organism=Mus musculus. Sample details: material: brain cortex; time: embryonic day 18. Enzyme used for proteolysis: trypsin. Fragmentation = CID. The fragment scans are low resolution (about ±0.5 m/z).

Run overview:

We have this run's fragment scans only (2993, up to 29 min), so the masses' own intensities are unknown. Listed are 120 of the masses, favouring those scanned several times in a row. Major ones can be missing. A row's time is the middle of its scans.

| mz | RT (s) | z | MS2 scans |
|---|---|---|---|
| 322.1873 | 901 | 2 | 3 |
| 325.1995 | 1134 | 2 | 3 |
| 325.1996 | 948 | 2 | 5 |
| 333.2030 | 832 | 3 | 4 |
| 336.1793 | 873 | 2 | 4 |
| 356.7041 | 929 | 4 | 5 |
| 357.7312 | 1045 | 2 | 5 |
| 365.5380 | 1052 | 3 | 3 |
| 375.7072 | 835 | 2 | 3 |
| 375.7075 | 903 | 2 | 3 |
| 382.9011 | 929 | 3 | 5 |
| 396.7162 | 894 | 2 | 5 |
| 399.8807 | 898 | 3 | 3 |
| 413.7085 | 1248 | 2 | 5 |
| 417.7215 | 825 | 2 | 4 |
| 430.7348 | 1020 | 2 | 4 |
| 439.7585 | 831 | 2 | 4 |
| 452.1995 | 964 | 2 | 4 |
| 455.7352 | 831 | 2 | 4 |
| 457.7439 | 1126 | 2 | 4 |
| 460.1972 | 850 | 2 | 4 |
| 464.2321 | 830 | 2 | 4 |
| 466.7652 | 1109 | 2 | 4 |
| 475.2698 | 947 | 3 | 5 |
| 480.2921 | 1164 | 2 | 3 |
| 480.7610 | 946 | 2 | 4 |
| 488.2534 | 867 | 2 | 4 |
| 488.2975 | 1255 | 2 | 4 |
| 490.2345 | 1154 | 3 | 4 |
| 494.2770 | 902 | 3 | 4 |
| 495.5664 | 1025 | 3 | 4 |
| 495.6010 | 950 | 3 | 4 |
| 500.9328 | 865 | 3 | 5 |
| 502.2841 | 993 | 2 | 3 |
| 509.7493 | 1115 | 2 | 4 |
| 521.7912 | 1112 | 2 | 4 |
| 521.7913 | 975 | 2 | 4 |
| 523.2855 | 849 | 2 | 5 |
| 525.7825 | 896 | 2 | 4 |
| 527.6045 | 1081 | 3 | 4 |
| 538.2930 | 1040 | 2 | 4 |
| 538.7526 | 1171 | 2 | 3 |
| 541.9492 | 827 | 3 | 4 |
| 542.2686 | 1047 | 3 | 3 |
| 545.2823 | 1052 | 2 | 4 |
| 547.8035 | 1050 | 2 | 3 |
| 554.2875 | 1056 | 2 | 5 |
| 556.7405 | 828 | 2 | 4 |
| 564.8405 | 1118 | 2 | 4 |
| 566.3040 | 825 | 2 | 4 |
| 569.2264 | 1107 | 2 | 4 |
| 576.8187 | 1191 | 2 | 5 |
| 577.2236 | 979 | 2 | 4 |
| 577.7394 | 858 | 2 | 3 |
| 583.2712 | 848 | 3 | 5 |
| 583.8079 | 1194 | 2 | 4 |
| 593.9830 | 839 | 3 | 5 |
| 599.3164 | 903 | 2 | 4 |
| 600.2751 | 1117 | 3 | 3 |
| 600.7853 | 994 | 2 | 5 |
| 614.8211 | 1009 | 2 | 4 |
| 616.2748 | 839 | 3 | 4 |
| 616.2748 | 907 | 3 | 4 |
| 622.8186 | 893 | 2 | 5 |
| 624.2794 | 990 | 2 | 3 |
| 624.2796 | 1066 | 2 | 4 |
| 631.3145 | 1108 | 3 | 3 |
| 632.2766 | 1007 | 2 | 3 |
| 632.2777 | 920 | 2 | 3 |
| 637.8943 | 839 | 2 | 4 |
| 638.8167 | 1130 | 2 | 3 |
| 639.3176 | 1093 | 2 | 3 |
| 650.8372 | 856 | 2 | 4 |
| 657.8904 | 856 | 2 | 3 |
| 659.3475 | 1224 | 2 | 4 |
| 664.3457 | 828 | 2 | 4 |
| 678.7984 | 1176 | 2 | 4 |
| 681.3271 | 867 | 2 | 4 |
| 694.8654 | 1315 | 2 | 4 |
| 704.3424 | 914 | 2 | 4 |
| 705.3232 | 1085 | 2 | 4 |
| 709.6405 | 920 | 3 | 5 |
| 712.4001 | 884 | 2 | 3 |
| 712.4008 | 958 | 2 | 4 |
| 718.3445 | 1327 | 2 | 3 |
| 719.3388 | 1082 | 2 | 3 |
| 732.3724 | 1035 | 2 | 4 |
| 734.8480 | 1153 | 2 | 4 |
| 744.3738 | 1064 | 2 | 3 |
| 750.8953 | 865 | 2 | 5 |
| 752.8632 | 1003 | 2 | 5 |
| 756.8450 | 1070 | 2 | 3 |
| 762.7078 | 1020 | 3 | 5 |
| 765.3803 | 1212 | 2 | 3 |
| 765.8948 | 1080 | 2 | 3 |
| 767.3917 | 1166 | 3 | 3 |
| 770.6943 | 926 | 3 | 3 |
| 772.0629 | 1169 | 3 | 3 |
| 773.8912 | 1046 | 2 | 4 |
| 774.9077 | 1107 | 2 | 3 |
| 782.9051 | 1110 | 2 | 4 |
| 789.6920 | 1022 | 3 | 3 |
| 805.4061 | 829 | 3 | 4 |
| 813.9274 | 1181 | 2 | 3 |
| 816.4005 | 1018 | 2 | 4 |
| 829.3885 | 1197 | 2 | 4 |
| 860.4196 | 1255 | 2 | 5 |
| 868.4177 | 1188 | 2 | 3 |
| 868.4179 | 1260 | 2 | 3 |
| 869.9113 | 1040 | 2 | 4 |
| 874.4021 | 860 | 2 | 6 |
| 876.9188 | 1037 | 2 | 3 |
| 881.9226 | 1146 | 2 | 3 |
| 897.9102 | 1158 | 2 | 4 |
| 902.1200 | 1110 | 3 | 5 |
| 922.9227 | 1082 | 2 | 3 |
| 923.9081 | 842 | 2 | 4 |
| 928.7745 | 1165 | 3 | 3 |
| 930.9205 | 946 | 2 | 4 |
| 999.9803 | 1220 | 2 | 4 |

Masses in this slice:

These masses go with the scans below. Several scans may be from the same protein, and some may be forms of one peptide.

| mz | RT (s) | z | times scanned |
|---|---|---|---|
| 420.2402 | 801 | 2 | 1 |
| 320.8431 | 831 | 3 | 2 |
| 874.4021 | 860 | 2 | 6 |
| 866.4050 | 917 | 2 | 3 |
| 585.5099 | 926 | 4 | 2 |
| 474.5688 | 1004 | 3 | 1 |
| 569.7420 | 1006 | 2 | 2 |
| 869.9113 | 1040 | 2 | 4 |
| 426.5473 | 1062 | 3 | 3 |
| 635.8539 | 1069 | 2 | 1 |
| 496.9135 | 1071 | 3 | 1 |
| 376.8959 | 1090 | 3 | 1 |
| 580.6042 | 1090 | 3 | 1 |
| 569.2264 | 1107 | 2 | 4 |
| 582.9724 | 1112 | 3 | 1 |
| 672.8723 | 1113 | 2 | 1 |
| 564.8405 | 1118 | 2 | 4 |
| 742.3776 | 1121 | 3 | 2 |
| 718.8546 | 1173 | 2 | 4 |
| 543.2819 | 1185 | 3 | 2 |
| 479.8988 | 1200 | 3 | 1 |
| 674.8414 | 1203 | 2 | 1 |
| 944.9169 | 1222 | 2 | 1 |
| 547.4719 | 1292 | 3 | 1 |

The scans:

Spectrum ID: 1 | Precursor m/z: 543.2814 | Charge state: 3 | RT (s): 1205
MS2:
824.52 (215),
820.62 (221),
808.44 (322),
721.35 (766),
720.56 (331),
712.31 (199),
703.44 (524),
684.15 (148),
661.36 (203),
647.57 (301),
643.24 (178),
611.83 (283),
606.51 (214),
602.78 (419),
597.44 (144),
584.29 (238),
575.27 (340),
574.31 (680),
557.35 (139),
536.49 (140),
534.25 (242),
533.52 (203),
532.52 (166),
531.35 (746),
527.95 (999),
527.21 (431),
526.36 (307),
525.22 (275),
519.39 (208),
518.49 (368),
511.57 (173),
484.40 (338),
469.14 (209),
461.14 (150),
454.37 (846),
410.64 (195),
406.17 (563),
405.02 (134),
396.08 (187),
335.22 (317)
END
Candidates, best first:
- GFQQISFVN[Deamidated]SIATSK	firm
Source protein: DNA topoisomerase 2-alpha (Top2a, Q01320)
Ions assigned:
m/z 335.22: y3+
m/z 405.02: b7++
m/z 406.17: y4+
m/z 410.64: y8++
m/z 454.37: b8++
m/z 461.14: b4+
m/z 484.40: y9++
m/z 527.95: y10++
m/z 557.35: b5-NH3+
m/z 574.31: b5+
m/z 575.27: b5+ 13C
m/z 584.29: y11++
m/z 606.51: y6+
m/z 611.83: b11++
m/z 647.57: b12++
m/z 661.36: b6+
m/z 712.31: y13++
m/z 721.35: y7+
m/z 808.44: b7+
m/z 820.62: y8+

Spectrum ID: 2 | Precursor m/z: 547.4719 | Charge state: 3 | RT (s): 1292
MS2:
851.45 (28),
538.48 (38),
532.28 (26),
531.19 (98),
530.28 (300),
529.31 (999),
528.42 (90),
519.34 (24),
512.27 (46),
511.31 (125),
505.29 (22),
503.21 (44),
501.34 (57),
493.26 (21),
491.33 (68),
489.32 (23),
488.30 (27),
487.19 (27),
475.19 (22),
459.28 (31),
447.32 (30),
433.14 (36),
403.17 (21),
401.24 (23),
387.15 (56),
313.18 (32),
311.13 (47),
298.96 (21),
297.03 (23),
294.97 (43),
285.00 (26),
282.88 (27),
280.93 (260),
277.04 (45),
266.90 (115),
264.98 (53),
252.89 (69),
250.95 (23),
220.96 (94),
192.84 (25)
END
Candidates, best first: no reliable match

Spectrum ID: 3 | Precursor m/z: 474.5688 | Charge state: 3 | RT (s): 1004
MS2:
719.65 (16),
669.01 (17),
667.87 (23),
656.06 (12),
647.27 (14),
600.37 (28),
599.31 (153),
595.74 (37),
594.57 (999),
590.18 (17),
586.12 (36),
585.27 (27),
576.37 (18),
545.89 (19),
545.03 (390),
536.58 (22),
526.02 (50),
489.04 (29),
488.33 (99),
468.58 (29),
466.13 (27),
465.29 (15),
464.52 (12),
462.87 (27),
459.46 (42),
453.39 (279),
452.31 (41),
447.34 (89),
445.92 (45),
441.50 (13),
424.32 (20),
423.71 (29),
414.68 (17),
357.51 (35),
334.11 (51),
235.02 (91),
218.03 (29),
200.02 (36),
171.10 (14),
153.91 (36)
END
Candidates, best first:
- SM[Oxidation]VLFDHVGC[Carbamidomethyl]LK	firm
Source protein: DNA topoisomerase 2-alpha (Top2a, Q01320)
Ions assigned:
m/z 235.02: b2+
m/z 334.11: b3+
m/z 423.71: b7++
m/z 447.34: b4+
m/z 488.33: y8++
m/z 545.03: y9++
m/z 594.57: y10++
m/z 667.87: y11++

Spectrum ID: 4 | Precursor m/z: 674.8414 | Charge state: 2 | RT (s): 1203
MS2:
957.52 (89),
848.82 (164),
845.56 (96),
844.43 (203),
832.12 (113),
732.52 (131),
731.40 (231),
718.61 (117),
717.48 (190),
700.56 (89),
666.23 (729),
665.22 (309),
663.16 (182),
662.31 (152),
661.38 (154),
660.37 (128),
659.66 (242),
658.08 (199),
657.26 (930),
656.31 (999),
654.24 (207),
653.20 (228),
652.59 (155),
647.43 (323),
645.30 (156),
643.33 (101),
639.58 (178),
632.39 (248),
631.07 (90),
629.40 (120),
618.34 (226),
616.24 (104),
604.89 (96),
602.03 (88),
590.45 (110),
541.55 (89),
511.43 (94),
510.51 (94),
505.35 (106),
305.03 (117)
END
Candidates, best first:
- FDEILVNAADNK	fair
Source protein: DNA topoisomerase 2-alpha (Top2a, Q01320) (or a close relative), if the peptide is right
Ions assigned:
m/z 505.35: b4+
m/z 590.45: a5+
m/z 618.34: b5+
m/z 632.39: y6+
m/z 666.23: precursor-H2O++
m/z 717.48: b6+
m/z 731.40: y7+
m/z 732.52: y7+ 13C
m/z 844.43: y8+
m/z 845.56: y8+ 13C
m/z 957.52: y9+

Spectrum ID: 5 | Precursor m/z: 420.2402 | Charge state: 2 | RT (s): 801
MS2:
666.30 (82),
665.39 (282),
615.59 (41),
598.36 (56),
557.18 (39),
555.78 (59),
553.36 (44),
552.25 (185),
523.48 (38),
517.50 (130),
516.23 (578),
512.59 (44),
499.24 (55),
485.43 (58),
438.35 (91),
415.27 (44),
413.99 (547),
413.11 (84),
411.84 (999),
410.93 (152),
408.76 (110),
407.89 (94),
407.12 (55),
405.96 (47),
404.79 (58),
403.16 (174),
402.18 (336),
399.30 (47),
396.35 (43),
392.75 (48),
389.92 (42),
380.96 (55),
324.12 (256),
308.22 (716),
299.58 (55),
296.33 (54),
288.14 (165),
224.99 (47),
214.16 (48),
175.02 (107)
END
Candidates, best first:
- DVLSHLR	good
Source protein: RUN and FYVE domain-containing protein 2 (Rufy2, Q8R4C2)
Ions assigned:
m/z 175.02: y1+
m/z 288.14: y2+
m/z 407.12: y3-H2O+
m/z 415.27: b4+
m/z 552.25: b5+
m/z 553.36: b5+ 13C
m/z 665.39: b6+
m/z 666.30: b6+ 13C

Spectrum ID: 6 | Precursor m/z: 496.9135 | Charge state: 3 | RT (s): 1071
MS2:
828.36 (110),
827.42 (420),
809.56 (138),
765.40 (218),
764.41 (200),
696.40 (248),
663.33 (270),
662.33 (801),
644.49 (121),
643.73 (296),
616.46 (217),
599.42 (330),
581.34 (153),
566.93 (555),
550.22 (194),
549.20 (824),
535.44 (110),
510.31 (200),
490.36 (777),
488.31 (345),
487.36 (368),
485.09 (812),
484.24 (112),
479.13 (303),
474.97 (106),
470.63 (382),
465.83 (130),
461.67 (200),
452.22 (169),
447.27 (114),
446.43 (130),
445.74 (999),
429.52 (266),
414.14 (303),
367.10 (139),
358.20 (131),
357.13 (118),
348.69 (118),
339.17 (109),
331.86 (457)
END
Candidates, best first:
- EQVLEPMLN[Deamidated]GTEK	good
Source protein: DNA topoisomerase 2-alpha (Top2a, Q01320)
Ions assigned:
m/z 331.86: y6++
m/z 339.17: b3-H2O+
m/z 348.69: b6++
m/z 357.13: b3+
m/z 414.14: b7++
m/z 445.74: y8++
m/z 452.22: b4-H2O+
m/z 470.63: b8++
m/z 510.31: y9++
m/z 549.20: y5+
m/z 550.22: y5+ 13C
m/z 566.93: y10++
m/z 581.34: b5-H2O+
m/z 599.42: b5+
m/z 616.46: y11++
m/z 662.33: y6+
m/z 663.33: y6+ 13C
m/z 696.40: b6+
m/z 827.42: b7+
m/z 828.36: b7+ 13C

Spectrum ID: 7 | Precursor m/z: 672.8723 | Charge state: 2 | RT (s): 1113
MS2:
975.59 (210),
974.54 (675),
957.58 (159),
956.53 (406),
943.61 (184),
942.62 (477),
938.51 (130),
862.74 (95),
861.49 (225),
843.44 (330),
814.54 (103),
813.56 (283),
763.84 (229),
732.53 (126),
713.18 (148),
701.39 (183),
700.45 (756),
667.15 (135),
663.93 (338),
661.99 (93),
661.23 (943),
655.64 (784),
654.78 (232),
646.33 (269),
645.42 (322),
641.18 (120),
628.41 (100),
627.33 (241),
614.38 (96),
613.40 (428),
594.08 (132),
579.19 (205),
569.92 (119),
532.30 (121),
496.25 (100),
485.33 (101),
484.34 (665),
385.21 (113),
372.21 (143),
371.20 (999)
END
Candidates, best first:
- EIKIEISELN[Deamidated]R	good
Source protein: Keratin, type II cytoskeletal 2 epidermal (KRT2, P35908, Homo sapiens) (or a close relative), a common contaminant
Ions assigned:
m/z 371.20: b3+
m/z 372.21: b3+ 13C
m/z 385.21: y3-H2O+
m/z 484.34: b4+
m/z 485.33: b4+ 13C
m/z 532.30: y4+
m/z 613.40: b5+
m/z 614.38: b5+ 13C
m/z 663.93: precursor-H2O++
m/z 732.53: y6+
m/z 813.56: b7+
m/z 814.54: b7+ 13C
m/z 861.49: y7+
m/z 942.62: b8+
m/z 943.61: b8+ 13C
m/z 974.54: y8+
m/z 975.59: y8+ 13C

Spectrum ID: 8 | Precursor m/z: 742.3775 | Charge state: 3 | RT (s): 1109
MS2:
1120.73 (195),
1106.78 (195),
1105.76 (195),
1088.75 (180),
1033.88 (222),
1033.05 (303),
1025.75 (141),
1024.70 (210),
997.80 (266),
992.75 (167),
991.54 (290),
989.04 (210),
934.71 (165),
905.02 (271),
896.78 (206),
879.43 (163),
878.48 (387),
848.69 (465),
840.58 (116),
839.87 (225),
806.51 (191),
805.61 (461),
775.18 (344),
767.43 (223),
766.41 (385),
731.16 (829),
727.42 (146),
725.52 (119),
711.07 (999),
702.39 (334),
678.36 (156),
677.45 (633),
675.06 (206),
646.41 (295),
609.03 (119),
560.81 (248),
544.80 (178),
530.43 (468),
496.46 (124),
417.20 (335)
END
Candidates, best first: no peptide assigned

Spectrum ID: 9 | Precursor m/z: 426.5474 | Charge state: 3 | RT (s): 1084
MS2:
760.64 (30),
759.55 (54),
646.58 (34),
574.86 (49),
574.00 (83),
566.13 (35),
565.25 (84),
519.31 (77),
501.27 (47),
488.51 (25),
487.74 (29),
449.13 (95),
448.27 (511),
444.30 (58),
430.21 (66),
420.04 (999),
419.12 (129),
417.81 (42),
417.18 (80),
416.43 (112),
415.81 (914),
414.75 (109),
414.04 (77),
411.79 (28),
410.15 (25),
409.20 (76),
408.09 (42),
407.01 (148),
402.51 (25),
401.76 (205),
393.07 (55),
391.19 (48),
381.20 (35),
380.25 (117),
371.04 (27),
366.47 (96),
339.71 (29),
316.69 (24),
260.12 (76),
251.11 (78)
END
Candidates, best first:
- FHFVDLAGSER	good
Source protein: Kinesin-like protein KIF21B (Kif21b, Q9QXL1) (or a close relative)
Ions assigned:
m/z 316.69: y6++
m/z 380.25: b6++
m/z 391.19: y3+
m/z 407.01: b7-H2O++
m/z 414.75: y8-H2O++
m/z 415.81: b7++
m/z 430.21: y4-H2O+
m/z 444.30: b8++
m/z 448.27: y4+
m/z 449.13: y4+ 13C
m/z 487.74: b9++
m/z 519.31: y5+
m/z 759.55: b6+
m/z 760.64: b6+ 13C

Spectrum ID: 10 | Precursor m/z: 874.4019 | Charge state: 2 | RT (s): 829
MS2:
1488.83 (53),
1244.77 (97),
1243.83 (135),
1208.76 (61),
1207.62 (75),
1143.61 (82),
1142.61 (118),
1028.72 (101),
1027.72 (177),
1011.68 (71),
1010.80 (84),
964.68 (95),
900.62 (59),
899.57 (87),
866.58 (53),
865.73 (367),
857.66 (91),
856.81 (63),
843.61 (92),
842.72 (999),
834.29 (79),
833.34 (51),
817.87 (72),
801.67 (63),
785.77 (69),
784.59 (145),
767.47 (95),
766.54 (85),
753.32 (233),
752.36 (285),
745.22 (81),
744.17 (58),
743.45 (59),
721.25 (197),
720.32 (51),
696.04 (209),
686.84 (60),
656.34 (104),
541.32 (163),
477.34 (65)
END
Candidates, best first:
- IMIM[Oxidation]TDQDQDGSHIK	good
Source protein: DNA topoisomerase 2-alpha (Top2a, Q01320) (or a close relative)
Ions assigned:
m/z 477.34: a4+
m/z 541.32: y5+
m/z 656.34: y6+
m/z 686.84: y12-H2O++
m/z 696.04: y12++
m/z 721.25: b6+
m/z 743.45: y13-H2O++
m/z 745.22: b13++
m/z 752.36: y13++
m/z 766.54: y7-H2O+
m/z 767.47: y7-NH3+
m/z 784.59: y7+
m/z 785.77: y7+ 13C
m/z 801.67: b14++
m/z 817.87: y14++
m/z 865.73: precursor-H2O++
m/z 899.57: y8+
m/z 900.62: y8+ 13C
m/z 964.68: b8+
m/z 1027.72: y9+
m/z 1028.72: y9+ 13C
m/z 1142.61: y10+
m/z 1143.61: y10+ 13C
m/z 1207.62: b10+
m/z 1208.76: b10+ 13C
m/z 1243.83: y11+
m/z 1244.77: y11+ 13C
m/z 1488.83: b13+

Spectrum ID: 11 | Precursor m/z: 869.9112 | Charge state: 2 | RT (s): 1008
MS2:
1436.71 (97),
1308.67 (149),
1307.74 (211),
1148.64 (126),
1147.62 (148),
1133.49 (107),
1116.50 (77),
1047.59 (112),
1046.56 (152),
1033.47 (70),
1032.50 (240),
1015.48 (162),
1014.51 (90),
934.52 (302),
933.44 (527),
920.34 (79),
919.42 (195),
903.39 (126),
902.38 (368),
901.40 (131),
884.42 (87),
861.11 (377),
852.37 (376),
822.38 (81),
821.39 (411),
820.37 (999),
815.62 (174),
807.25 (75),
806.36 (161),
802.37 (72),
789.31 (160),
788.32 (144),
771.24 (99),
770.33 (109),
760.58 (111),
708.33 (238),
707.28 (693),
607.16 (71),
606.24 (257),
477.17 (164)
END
Candidates, best first:
- NSTEC[Carbamidomethyl]TLILTEGDSAK	firm
Source protein: DNA topoisomerase 2-alpha (Top2a, Q01320)
Ions assigned:
m/z 477.17: y5+
m/z 606.24: y6+
m/z 607.16: y6+ 13C
m/z 707.28: y7+
m/z 708.33: y7+ 13C
m/z 760.58: y14-H2O++
m/z 788.32: b7-H2O+
m/z 789.31: b7-NH3+
m/z 802.37: y8-H2O+
m/z 806.36: b7+
m/z 807.25: b7+ 13C
m/z 820.37: y8+
m/z 821.39: y8+ 13C
m/z 861.11: precursor-H2O++
m/z 901.40: b8-H2O+
m/z 902.38: b8-NH3+
m/z 903.39: b8-NH3+ 13C
m/z 919.42: b8+
m/z 920.34: b8+ 13C
m/z 933.44: y9+
m/z 934.52: y9+ 13C
m/z 1014.51: b9-H2O+
m/z 1015.48: b9-NH3+
m/z 1032.50: b9+
m/z 1033.47: b9+ 13C
m/z 1046.56: y10+
m/z 1047.59: y10+ 13C
m/z 1116.50: b10-NH3+
m/z 1133.49: b10+
m/z 1147.62: y11+
m/z 1148.64: y11+ 13C
m/z 1307.74: y12+
m/z 1308.67: y12+ 13C
m/z 1436.71: y13+

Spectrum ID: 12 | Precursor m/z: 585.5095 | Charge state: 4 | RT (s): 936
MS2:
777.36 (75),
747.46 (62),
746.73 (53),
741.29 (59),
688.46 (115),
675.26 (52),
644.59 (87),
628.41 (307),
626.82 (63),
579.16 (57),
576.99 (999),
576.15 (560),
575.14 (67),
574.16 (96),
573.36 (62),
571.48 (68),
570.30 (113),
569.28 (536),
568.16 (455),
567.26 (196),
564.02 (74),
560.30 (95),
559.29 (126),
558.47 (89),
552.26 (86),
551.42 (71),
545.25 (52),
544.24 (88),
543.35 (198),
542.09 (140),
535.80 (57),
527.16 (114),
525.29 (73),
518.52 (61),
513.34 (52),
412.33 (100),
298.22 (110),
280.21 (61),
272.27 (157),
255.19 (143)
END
Candidates, best first: none found

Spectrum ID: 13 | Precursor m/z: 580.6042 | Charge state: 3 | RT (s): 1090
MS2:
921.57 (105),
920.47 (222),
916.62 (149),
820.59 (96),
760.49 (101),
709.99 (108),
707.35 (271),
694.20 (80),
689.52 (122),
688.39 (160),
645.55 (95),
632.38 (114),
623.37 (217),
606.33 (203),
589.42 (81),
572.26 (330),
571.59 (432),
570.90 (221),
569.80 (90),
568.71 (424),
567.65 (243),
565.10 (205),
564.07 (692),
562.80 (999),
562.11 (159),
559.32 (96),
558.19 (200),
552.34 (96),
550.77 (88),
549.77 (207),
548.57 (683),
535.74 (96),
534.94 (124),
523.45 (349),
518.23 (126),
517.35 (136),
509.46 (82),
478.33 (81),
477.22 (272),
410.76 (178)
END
Compared with scan 11, this peptide measures about 0.98 Da heavier. The peaks in common include that scan's y5+, y6+, y7+ and y8+.
Candidates, best first:
- N[Deamidated]STEC[Carbamidomethyl]TLILTEGDSAK	fair
Source protein: DNA topoisomerase 2-alpha (Top2a, Q01320), if the peptide is right
Ions assigned:
m/z 410.76: y8++
m/z 477.22: y5+
m/z 478.33: y5+ 13C
m/z 517.35: b9++
m/z 606.33: y6+
m/z 632.38: b11++
m/z 694.20: b6+
m/z 707.35: y7+
m/z 820.59: y8+
m/z 920.47: b8+
m/z 921.57: b8+ 13C

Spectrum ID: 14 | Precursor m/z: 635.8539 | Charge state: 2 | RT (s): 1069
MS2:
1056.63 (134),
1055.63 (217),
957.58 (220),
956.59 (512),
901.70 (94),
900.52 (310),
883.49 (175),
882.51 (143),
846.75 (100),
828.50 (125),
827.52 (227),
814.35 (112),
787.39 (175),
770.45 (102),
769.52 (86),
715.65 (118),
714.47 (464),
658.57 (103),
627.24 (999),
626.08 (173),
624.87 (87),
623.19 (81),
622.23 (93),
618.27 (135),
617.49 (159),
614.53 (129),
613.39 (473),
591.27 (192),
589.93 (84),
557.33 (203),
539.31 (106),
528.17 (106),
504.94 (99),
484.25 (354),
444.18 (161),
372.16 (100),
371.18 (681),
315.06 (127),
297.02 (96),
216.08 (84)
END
Candidates, best first:
- NTVEITELPVR	firm
Source protein: DNA topoisomerase 2-beta (Top2b, Q64511)
Ions assigned:
m/z 216.08: b2+
m/z 315.06: b3+
m/z 371.18: y3+
m/z 372.16: y3+ 13C
m/z 444.18: b4+
m/z 484.25: y4+
m/z 539.31: b5-H2O+
m/z 557.33: b5+
m/z 613.39: y5+
m/z 614.53: y5+ 13C
m/z 627.24: precursor-H2O++
m/z 714.47: y6+
m/z 715.65: y6+ 13C
m/z 770.45: b7-NH3+
m/z 787.39: b7+
m/z 827.52: y7+
m/z 828.50: y7+ 13C
m/z 882.51: b8-H2O+
m/z 883.49: b8-NH3+
m/z 900.52: b8+
m/z 901.70: b8+ 13C
m/z 956.59: y8+
m/z 957.58: y8+ 13C
m/z 1055.63: y9+
m/z 1056.63: y9+ 13C

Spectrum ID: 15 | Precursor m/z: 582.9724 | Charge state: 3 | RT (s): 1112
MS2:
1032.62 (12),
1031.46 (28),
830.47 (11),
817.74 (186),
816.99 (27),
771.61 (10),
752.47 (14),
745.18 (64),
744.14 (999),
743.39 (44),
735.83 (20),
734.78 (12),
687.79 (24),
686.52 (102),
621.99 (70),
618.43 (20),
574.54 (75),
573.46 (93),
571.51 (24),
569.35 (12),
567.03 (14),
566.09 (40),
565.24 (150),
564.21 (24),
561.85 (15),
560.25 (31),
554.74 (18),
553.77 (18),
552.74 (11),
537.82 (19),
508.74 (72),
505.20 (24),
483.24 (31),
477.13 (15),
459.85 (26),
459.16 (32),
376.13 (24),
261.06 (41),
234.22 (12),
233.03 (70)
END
Candidates, best first:
- IFDEILVNAADN[Deamidated]KQR	speculative
- IFDEILVNAADNKQ[Deamidated]R	speculative
- IFDEILVN[Deamidated]AADNKQR	speculative
These differ only in where the modification sits.
Source protein: DNA topoisomerase 2-alpha (Top2a, Q01320) (or a close relative)
Ions assigned for the leading candidate:
m/z 233.03: a2+
m/z 261.06: b2+
m/z 376.13: b3+
m/z 459.16: y8++
m/z 505.20: b4+
m/z 565.24: y10++
m/z 621.99: y11++
m/z 686.52: y12++
m/z 744.14: y13++
m/z 817.74: y14++
m/z 830.47: b7+

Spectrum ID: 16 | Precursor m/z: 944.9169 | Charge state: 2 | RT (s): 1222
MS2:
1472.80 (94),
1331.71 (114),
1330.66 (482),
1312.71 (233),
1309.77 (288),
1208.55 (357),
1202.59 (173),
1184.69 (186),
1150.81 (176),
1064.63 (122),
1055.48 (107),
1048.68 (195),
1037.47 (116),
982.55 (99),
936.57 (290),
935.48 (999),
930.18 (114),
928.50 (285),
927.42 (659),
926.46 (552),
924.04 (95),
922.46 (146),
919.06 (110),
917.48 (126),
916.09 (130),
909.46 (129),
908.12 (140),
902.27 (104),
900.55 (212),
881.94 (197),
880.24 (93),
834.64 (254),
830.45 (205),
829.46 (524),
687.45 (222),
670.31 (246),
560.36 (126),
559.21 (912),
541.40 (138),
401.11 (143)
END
Candidates, best first:
- DGEDYTC[Carbamidomethyl]ITFQPDLSK	firm
Source protein: DNA topoisomerase 2-beta (Top2b, Q64511)
Ions assigned:
m/z 541.40: y5-H2O+
m/z 687.45: y6+
m/z 834.64: y7+
m/z 917.48: y8-H2O+
m/z 926.46: a8+
m/z 935.48: y8+
m/z 936.57: y8+ 13C
m/z 1037.47: b9-H2O+
m/z 1048.68: y9+
m/z 1055.48: b9+
m/z 1202.59: b10+
m/z 1208.55: y10+
m/z 1309.77: y11+
m/z 1312.71: b11-H2O+
m/z 1330.66: b11+
m/z 1331.71: b11+ 13C
m/z 1472.80: y12+

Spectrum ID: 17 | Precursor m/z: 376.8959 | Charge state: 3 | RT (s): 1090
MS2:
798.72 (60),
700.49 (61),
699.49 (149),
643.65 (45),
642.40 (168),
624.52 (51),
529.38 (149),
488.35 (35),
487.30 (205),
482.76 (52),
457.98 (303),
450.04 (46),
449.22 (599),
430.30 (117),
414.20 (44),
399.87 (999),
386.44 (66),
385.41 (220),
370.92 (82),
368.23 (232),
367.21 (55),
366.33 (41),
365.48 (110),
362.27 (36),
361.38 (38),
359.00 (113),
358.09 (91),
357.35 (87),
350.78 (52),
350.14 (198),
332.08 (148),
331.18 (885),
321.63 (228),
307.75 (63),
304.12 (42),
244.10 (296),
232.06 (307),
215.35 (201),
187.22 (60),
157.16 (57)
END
Candidates, best first:
- TLAVSGLGVVGR	firm
Source protein: DNA topoisomerase 2-alpha (Top2a, Q01320)
Ions assigned:
m/z 157.16: y1-H2O+
m/z 187.22: a2+
m/z 215.35: b2+
m/z 232.06: y2+
m/z 244.10: y5++
m/z 321.63: b7++
m/z 331.18: y3+
m/z 350.14: b8++
m/z 357.35: a4+
m/z 367.21: b4-H2O+
m/z 370.92: precursor-H2O+++
m/z 385.41: b4+
m/z 386.44: b4+ 13C
m/z 399.87: b9++
m/z 430.30: y4+
m/z 449.22: b10++
m/z 457.98: y10++
m/z 487.30: y5+
m/z 488.35: y5+ 13C
m/z 529.38: b6+
m/z 642.40: b7+
m/z 699.49: b8+
m/z 700.49: b8+ 13C

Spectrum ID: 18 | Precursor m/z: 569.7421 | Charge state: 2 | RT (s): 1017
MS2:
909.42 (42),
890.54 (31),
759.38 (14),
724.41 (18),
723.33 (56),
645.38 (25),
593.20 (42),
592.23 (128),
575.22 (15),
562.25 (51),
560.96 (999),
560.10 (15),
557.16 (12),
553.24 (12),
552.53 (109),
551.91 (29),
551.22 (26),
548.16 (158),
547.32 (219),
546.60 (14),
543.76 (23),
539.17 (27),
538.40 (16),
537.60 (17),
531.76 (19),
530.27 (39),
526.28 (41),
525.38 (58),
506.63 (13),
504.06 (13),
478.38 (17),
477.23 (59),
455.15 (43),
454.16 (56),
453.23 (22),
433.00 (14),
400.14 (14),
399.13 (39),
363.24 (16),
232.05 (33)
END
Candidates, best first:
- QTWMDNMGR	firm
Source protein: DNA topoisomerase 2-alpha (Top2a, Q01320)
Ions assigned:
m/z 232.05: y2+
m/z 363.24: y3+
m/z 399.13: b3-NH3+
m/z 400.14: b3-NH3+ 13C
m/z 477.23: y4+
m/z 478.38: y4+ 13C
m/z 530.27: b4-NH3+
m/z 547.32: b4+
m/z 560.96: precursor-H2O++
m/z 592.23: y5+
m/z 593.20: y5+ 13C
m/z 645.38: b5-NH3+
m/z 723.33: y6+
m/z 724.41: y6+ 13C
m/z 909.42: y7+

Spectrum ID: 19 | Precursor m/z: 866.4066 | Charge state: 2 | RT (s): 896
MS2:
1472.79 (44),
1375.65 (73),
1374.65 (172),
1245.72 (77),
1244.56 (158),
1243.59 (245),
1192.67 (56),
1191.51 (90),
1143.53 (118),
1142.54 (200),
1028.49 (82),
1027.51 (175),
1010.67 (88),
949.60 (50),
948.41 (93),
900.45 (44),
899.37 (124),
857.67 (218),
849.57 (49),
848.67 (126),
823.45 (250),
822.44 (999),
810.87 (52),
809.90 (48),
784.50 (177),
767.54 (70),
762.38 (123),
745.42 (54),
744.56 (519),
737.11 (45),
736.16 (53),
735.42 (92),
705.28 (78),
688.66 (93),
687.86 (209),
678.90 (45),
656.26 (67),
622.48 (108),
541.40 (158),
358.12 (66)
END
Relative to scan 10, the neutral mass is about 15.99 Da lighter. Shared peaks include scan 10's y5+, y6+, y7+, y8+, y9+, y10+ and y11+. Moved by the same mass, divided by the ion's charge: that scan's b6+ to 705.28, b8+ to 948.41, b10+ to 1191.51, b13+ to 1472.79, y12++ to 687.86.
Candidates, best first:
- IMIMTDQDQDGSHIK	firm
Source protein: DNA topoisomerase 2-alpha (Top2a, Q01320) (or a close relative)
Ions assigned:
m/z 358.12: b3+
m/z 541.40: y5+
m/z 622.48: y11++
m/z 656.26: y6+
m/z 678.90: y12-H2O++
m/z 687.86: y12++
m/z 705.28: b6+
m/z 735.42: y13-H2O++
m/z 744.56: y13++
m/z 767.54: y7-NH3+
m/z 784.50: y7+
m/z 809.90: y14++
m/z 857.67: precursor-H2O++
m/z 899.37: y8+
m/z 900.45: y8+ 13C
m/z 948.41: b8+
m/z 949.60: b8+ 13C
m/z 1027.51: y9+
m/z 1028.49: y9+ 13C
m/z 1142.54: y10+
m/z 1143.53: y10+ 13C
m/z 1191.51: b10+
m/z 1192.67: b10+ 13C
m/z 1243.59: y11+
m/z 1244.56: y11+ 13C
m/z 1374.65: y12+
m/z 1375.65: y12+ 13C
m/z 1472.79: b13+

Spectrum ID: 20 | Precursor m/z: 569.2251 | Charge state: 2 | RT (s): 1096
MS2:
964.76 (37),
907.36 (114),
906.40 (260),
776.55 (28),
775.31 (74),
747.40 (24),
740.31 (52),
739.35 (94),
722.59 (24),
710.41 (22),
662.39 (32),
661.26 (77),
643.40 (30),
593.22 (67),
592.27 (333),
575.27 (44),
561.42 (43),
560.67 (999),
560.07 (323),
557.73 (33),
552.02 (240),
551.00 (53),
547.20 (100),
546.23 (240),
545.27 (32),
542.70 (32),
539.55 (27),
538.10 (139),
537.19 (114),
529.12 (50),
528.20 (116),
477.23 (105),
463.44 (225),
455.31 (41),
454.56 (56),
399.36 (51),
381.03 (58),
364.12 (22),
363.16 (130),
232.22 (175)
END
Compared with scan 18, this peptide measures about 1.03 Da lighter. Recurring here: that scan's y2+, y3+, y4+ and y5+.
Candidates, best first:
- [Gln->pyro-Glu]-QTWM[Oxidation]DNMGR	firm
Source protein: DNA topoisomerase 2-alpha (Top2a, Q01320)
Ions assigned:
m/z 232.22: y2+
m/z 363.16: y3+
m/z 364.12: y3+ 13C
m/z 463.44: y7++
m/z 477.23: y4+
m/z 528.20: b4-H2O+
m/z 546.23: b4+
m/z 547.20: b4+ 13C
m/z 560.67: precursor-H2O++
m/z 575.27: y5-NH3+
m/z 592.27: y5+
m/z 593.22: y5+ 13C
m/z 661.26: b5+
m/z 662.39: b5+ 13C
m/z 739.35: y6+
m/z 740.31: y6+ 13C
m/z 747.40: a6+
m/z 775.31: b6+
m/z 906.40: b7+

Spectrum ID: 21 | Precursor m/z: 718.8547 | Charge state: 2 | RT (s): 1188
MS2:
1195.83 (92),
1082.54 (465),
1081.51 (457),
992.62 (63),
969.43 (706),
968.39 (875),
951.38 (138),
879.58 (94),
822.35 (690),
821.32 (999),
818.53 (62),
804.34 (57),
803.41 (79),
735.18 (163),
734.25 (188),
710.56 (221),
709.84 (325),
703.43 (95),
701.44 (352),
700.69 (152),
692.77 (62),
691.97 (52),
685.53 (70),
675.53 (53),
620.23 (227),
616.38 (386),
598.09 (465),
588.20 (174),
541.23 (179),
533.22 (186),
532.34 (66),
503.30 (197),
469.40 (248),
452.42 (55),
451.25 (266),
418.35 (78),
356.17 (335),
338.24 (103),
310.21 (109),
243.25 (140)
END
Candidates, best first:
- ELILFSNSDNER	firm
Source protein: DNA topoisomerase 2-alpha (Top2a, Q01320) (or a close relative)
Ions assigned:
m/z 243.25: b2+
m/z 338.24: b3-H2O+
m/z 356.17: b3+
m/z 418.35: y3+
m/z 451.25: b4-H2O+
m/z 452.42: b4-H2O+ 13C
m/z 469.40: b4+
m/z 532.34: y9-H2O++
m/z 533.22: y4+
m/z 541.23: y9++
m/z 598.09: y10++
m/z 616.38: b5+
m/z 620.23: y5+
m/z 675.53: a6+
m/z 685.53: b6-H2O+
m/z 703.43: b6+
m/z 709.84: precursor-H2O++
m/z 734.25: y6+
m/z 803.41: y7-H2O+
m/z 821.32: y7+
m/z 951.38: y8-NH3+
m/z 968.39: y8+
m/z 1081.51: y9+

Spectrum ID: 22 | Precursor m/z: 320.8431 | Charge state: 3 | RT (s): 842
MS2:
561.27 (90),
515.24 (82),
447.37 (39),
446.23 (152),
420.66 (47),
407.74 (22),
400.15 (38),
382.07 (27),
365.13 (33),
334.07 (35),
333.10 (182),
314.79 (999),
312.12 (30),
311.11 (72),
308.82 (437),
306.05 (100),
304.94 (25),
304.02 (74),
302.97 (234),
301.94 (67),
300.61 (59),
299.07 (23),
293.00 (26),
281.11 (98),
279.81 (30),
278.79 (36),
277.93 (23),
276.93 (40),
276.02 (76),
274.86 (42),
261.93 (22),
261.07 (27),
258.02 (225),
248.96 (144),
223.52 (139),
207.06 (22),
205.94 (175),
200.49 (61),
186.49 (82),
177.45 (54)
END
Candidates, best first:
- KSPSDLWK	good
Source protein: DNA topoisomerase 2-alpha (Top2a, Q01320) (or a close relative)
Ions assigned:
m/z 223.52: y3++
m/z 258.02: b5++
m/z 281.11: y4++
m/z 333.10: y2+
m/z 400.15: b4+
m/z 446.23: y3+
m/z 447.37: y3+ 13C
m/z 515.24: b5+
m/z 561.27: y4+

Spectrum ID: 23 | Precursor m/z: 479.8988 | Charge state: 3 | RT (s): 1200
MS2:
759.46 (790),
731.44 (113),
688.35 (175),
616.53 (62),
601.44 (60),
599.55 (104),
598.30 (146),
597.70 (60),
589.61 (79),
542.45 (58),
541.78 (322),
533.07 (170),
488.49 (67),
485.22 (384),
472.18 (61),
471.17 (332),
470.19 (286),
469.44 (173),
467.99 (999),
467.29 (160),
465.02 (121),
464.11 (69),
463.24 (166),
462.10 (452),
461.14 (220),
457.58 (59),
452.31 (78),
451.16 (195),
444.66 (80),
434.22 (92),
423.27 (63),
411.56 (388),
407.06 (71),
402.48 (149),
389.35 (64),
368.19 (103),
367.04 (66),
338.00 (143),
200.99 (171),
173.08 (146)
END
Candidates, best first:
- ELILFSN[Deamidated]SDNER	good
Source protein: DNA topoisomerase 2-alpha (Top2a, Q01320) (or a close relative)
Ions assigned:
m/z 368.19: y6++
m/z 411.56: y7++
m/z 451.16: b4-H2O+
m/z 452.31: b4-H2O+ 13C
m/z 469.44: b4+
m/z 485.22: y8++
m/z 533.07: y4+ or y9-H2O++
m/z 541.78: y9++
m/z 598.30: y10++ or b5-H2O+
m/z 616.53: b5+

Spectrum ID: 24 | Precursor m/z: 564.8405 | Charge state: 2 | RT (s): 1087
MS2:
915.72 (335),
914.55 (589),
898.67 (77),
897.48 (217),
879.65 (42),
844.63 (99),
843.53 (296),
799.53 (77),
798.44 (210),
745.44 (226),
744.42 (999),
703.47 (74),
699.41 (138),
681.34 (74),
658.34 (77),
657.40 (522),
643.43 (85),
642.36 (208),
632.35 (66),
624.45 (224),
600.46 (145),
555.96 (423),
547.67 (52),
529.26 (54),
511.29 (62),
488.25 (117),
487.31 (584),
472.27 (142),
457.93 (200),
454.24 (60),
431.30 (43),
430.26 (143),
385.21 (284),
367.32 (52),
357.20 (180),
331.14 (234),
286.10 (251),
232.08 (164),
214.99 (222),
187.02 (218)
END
Same neutral mass as scan 17, in a different charge state and at about the same time. Recurring here: scan 17's b6+, b7+, b8+, y2+, y3+, y4+, y5+ and y10++.
Candidates, best first:
- TLAVSGLGVVGR	firm
Source protein: DNA topoisomerase 2-alpha (Top2a, Q01320)
Ions assigned:
m/z 187.02: a2+
m/z 214.99: b2+
m/z 232.08: y2+
m/z 286.10: b3+
m/z 331.14: y3+
m/z 357.20: a4+
m/z 367.32: b4-H2O+
m/z 385.21: b4+
m/z 430.26: y4+
m/z 431.30: y4+ 13C
m/z 454.24: b5-H2O+
m/z 457.93: y10++
m/z 472.27: b5+
m/z 487.31: y5+
m/z 488.25: y5+ 13C
m/z 511.29: b6-H2O+
m/z 529.26: b6+
m/z 555.96: precursor-H2O++
m/z 600.46: y6+
m/z 624.45: b7-H2O+
m/z 642.36: b7+
m/z 643.43: b7+ 13C
m/z 657.40: y7+
m/z 658.34: y7+ 13C
m/z 681.34: b8-H2O+
m/z 699.41: b8+
m/z 744.42: y8+
m/z 745.44: y8+ 13C
m/z 798.44: b9+
m/z 799.53: b9+ 13C
m/z 843.53: y9+
m/z 844.63: y9+ 13C
m/z 879.65: b10-H2O+
m/z 897.48: b10+
m/z 898.67: b10+ 13C
m/z 914.55: y10+
m/z 915.72: y10+ 13C

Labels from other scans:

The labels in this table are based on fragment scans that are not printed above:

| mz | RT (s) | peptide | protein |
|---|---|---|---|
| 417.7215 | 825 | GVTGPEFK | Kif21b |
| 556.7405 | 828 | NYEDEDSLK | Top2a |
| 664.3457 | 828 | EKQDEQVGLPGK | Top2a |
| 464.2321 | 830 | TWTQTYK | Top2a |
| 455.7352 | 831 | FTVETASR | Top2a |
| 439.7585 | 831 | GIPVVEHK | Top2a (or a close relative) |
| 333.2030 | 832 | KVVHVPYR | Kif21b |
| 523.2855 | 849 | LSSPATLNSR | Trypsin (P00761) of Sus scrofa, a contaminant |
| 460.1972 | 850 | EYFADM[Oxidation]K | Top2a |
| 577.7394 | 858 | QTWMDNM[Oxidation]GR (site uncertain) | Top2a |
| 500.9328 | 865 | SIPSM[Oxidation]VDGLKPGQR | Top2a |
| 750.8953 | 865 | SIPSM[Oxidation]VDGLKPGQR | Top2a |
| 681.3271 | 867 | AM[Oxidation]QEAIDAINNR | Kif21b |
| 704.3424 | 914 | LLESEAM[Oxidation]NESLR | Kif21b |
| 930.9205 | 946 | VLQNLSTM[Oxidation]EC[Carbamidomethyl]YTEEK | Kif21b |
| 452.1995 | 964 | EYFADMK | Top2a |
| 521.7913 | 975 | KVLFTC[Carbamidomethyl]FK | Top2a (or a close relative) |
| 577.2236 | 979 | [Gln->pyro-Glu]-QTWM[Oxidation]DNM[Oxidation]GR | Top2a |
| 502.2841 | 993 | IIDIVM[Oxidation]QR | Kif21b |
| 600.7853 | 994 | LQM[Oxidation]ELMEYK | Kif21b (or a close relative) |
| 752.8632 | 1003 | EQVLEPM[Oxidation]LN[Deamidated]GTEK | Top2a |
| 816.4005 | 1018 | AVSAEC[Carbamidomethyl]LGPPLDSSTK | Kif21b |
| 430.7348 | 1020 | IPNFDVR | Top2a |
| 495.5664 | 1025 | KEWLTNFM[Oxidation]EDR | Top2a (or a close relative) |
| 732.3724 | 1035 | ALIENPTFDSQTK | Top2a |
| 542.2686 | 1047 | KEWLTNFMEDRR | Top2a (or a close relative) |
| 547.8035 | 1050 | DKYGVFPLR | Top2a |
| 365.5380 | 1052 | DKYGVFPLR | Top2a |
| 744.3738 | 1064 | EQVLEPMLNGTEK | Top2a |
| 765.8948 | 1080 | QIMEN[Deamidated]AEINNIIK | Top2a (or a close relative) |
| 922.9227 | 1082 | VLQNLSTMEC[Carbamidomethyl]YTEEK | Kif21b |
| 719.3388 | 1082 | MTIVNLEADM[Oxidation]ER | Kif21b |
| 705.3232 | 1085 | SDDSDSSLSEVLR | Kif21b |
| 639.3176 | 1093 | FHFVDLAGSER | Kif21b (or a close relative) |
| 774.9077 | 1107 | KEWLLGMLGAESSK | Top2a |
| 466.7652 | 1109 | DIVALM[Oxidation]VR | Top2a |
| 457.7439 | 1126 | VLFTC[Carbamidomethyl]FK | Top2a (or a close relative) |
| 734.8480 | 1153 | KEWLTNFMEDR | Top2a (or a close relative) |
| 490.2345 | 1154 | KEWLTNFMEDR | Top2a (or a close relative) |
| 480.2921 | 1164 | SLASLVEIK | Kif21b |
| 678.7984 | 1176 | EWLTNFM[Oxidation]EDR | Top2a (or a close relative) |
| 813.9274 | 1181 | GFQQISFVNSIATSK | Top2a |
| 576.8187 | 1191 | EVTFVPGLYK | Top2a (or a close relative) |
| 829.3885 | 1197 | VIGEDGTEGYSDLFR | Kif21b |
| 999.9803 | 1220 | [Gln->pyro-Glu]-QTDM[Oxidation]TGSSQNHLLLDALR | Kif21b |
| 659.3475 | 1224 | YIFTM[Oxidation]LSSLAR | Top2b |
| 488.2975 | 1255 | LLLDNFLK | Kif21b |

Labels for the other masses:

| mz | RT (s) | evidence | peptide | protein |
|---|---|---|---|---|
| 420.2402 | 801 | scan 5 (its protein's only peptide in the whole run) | DVLSHLR | Rufy2 (rests on one peptide) |
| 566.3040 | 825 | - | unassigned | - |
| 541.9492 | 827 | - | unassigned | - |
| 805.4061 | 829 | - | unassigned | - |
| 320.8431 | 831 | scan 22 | KSPSDLWK | Top2a (or a close relative) |
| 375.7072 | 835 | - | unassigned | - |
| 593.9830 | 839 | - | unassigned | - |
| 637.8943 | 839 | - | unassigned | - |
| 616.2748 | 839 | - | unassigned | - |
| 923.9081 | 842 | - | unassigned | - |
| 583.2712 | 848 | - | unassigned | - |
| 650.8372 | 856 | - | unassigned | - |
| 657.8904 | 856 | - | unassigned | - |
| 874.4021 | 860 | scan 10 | IMIM[Oxidation]TDQDQDGSHIK | Top2a (or a close relative) |
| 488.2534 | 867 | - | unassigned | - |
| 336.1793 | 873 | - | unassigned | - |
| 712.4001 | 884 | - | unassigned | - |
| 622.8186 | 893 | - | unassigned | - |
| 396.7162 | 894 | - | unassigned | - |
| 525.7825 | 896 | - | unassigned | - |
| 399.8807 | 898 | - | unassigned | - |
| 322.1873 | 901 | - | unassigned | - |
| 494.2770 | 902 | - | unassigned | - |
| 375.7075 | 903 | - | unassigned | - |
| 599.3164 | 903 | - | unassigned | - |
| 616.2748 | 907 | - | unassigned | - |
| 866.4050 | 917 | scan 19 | IMIMTDQDQDGSHIK | Top2a (or a close relative) |
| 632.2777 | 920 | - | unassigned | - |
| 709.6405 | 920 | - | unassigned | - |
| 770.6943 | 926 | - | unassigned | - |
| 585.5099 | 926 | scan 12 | unassigned | - |
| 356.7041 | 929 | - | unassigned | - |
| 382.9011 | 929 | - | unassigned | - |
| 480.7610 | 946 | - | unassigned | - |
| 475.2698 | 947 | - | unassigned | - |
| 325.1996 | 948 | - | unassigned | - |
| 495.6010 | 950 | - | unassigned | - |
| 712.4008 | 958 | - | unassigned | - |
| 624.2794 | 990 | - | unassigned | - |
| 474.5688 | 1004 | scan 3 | SM[Oxidation]VLFDHVGC[Carbamidomethyl]LK | Top2a |
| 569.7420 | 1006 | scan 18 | QTWMDNMGR | Top2a |
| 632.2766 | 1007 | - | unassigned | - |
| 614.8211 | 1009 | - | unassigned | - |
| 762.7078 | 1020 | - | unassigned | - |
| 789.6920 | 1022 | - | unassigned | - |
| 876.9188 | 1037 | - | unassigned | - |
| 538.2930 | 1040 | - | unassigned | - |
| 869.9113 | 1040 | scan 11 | NSTEC[Carbamidomethyl]TLILTEGDSAK | Top2a |
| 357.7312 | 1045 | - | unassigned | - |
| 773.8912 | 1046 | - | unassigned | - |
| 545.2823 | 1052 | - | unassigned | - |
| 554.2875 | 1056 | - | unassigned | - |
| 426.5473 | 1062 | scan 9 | FHFVDLAGSER | Kif21b (or a close relative) |
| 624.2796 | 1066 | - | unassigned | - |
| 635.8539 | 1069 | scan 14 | NTVEITELPVR | Top2b |
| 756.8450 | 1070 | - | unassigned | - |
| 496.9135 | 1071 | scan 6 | EQVLEPMLN[Deamidated]GTEK | Top2a |
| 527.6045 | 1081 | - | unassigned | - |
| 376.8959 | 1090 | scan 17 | TLAVSGLGVVGR | Top2a |
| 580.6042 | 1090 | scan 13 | N[Deamidated]STEC[Carbamidomethyl]TLILTEGDSAK (uncertain) | Top2a, if the peptide is right |
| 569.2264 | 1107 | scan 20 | [Gln->pyro-Glu]-QTWM[Oxidation]DNMGR | Top2a |
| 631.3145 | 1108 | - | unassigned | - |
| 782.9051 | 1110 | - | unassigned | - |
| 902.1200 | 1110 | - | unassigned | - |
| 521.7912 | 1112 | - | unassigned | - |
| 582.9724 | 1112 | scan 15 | IFDEILVNAADN[Deamidated]KQR (site uncertain) | Top2a (or a close relative) |
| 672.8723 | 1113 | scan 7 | EIKIEISELN[Deamidated]R | KRT2 of Homo sapiens (or a close relative), a contaminant |
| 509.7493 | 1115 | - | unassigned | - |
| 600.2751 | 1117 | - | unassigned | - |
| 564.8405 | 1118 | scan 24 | TLAVSGLGVVGR | Top2a |
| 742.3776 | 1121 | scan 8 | unassigned | - |
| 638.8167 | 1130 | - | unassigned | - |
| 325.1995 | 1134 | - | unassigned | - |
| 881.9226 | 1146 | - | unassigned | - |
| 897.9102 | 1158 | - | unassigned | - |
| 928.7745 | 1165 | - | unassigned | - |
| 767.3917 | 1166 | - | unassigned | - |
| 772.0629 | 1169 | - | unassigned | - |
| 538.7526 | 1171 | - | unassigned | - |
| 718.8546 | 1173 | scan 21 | ELILFSNSDNER | Top2a (or a close relative) |
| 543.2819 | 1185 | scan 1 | GFQQISFVN[Deamidated]SIATSK | Top2a |
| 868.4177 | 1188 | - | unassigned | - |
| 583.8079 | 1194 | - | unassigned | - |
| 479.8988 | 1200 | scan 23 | ELILFSN[Deamidated]SDNER | Top2a (or a close relative) |
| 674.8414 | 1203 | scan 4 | FDEILVNAADNK (uncertain) | Top2a (or a close relative), if the peptide is right |
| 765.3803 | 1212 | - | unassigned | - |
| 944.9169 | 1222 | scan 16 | DGEDYTC[Carbamidomethyl]ITFQPDLSK | Top2b |
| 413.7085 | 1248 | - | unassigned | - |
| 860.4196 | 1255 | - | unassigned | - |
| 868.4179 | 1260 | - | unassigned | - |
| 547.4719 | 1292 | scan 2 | unassigned | - |
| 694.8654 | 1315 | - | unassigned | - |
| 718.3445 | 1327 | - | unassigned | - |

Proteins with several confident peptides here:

- Scans 1, 3, 6, 10, 11, 15, 17, 18, 19, 20, 21, 22, 23 and 24: 10 peptides of DNA topoisomerase 2-alpha (Top2a, Q01320). These scans cover residues 83-97, 191-199, 306-320, 450-477, 535-549, 701-712, 936-948, 998-1009 and 1158-1165 of its 1528 residues. 4 of the peptides could also come from a close relative. Scans 4 and 13 may belong here too.
- Scans 14 and 16: 2 peptides of DNA topoisomerase 2-beta (Top2b, Q64511). These scans cover residues 219-234 and 928-938 of its 1612 residues.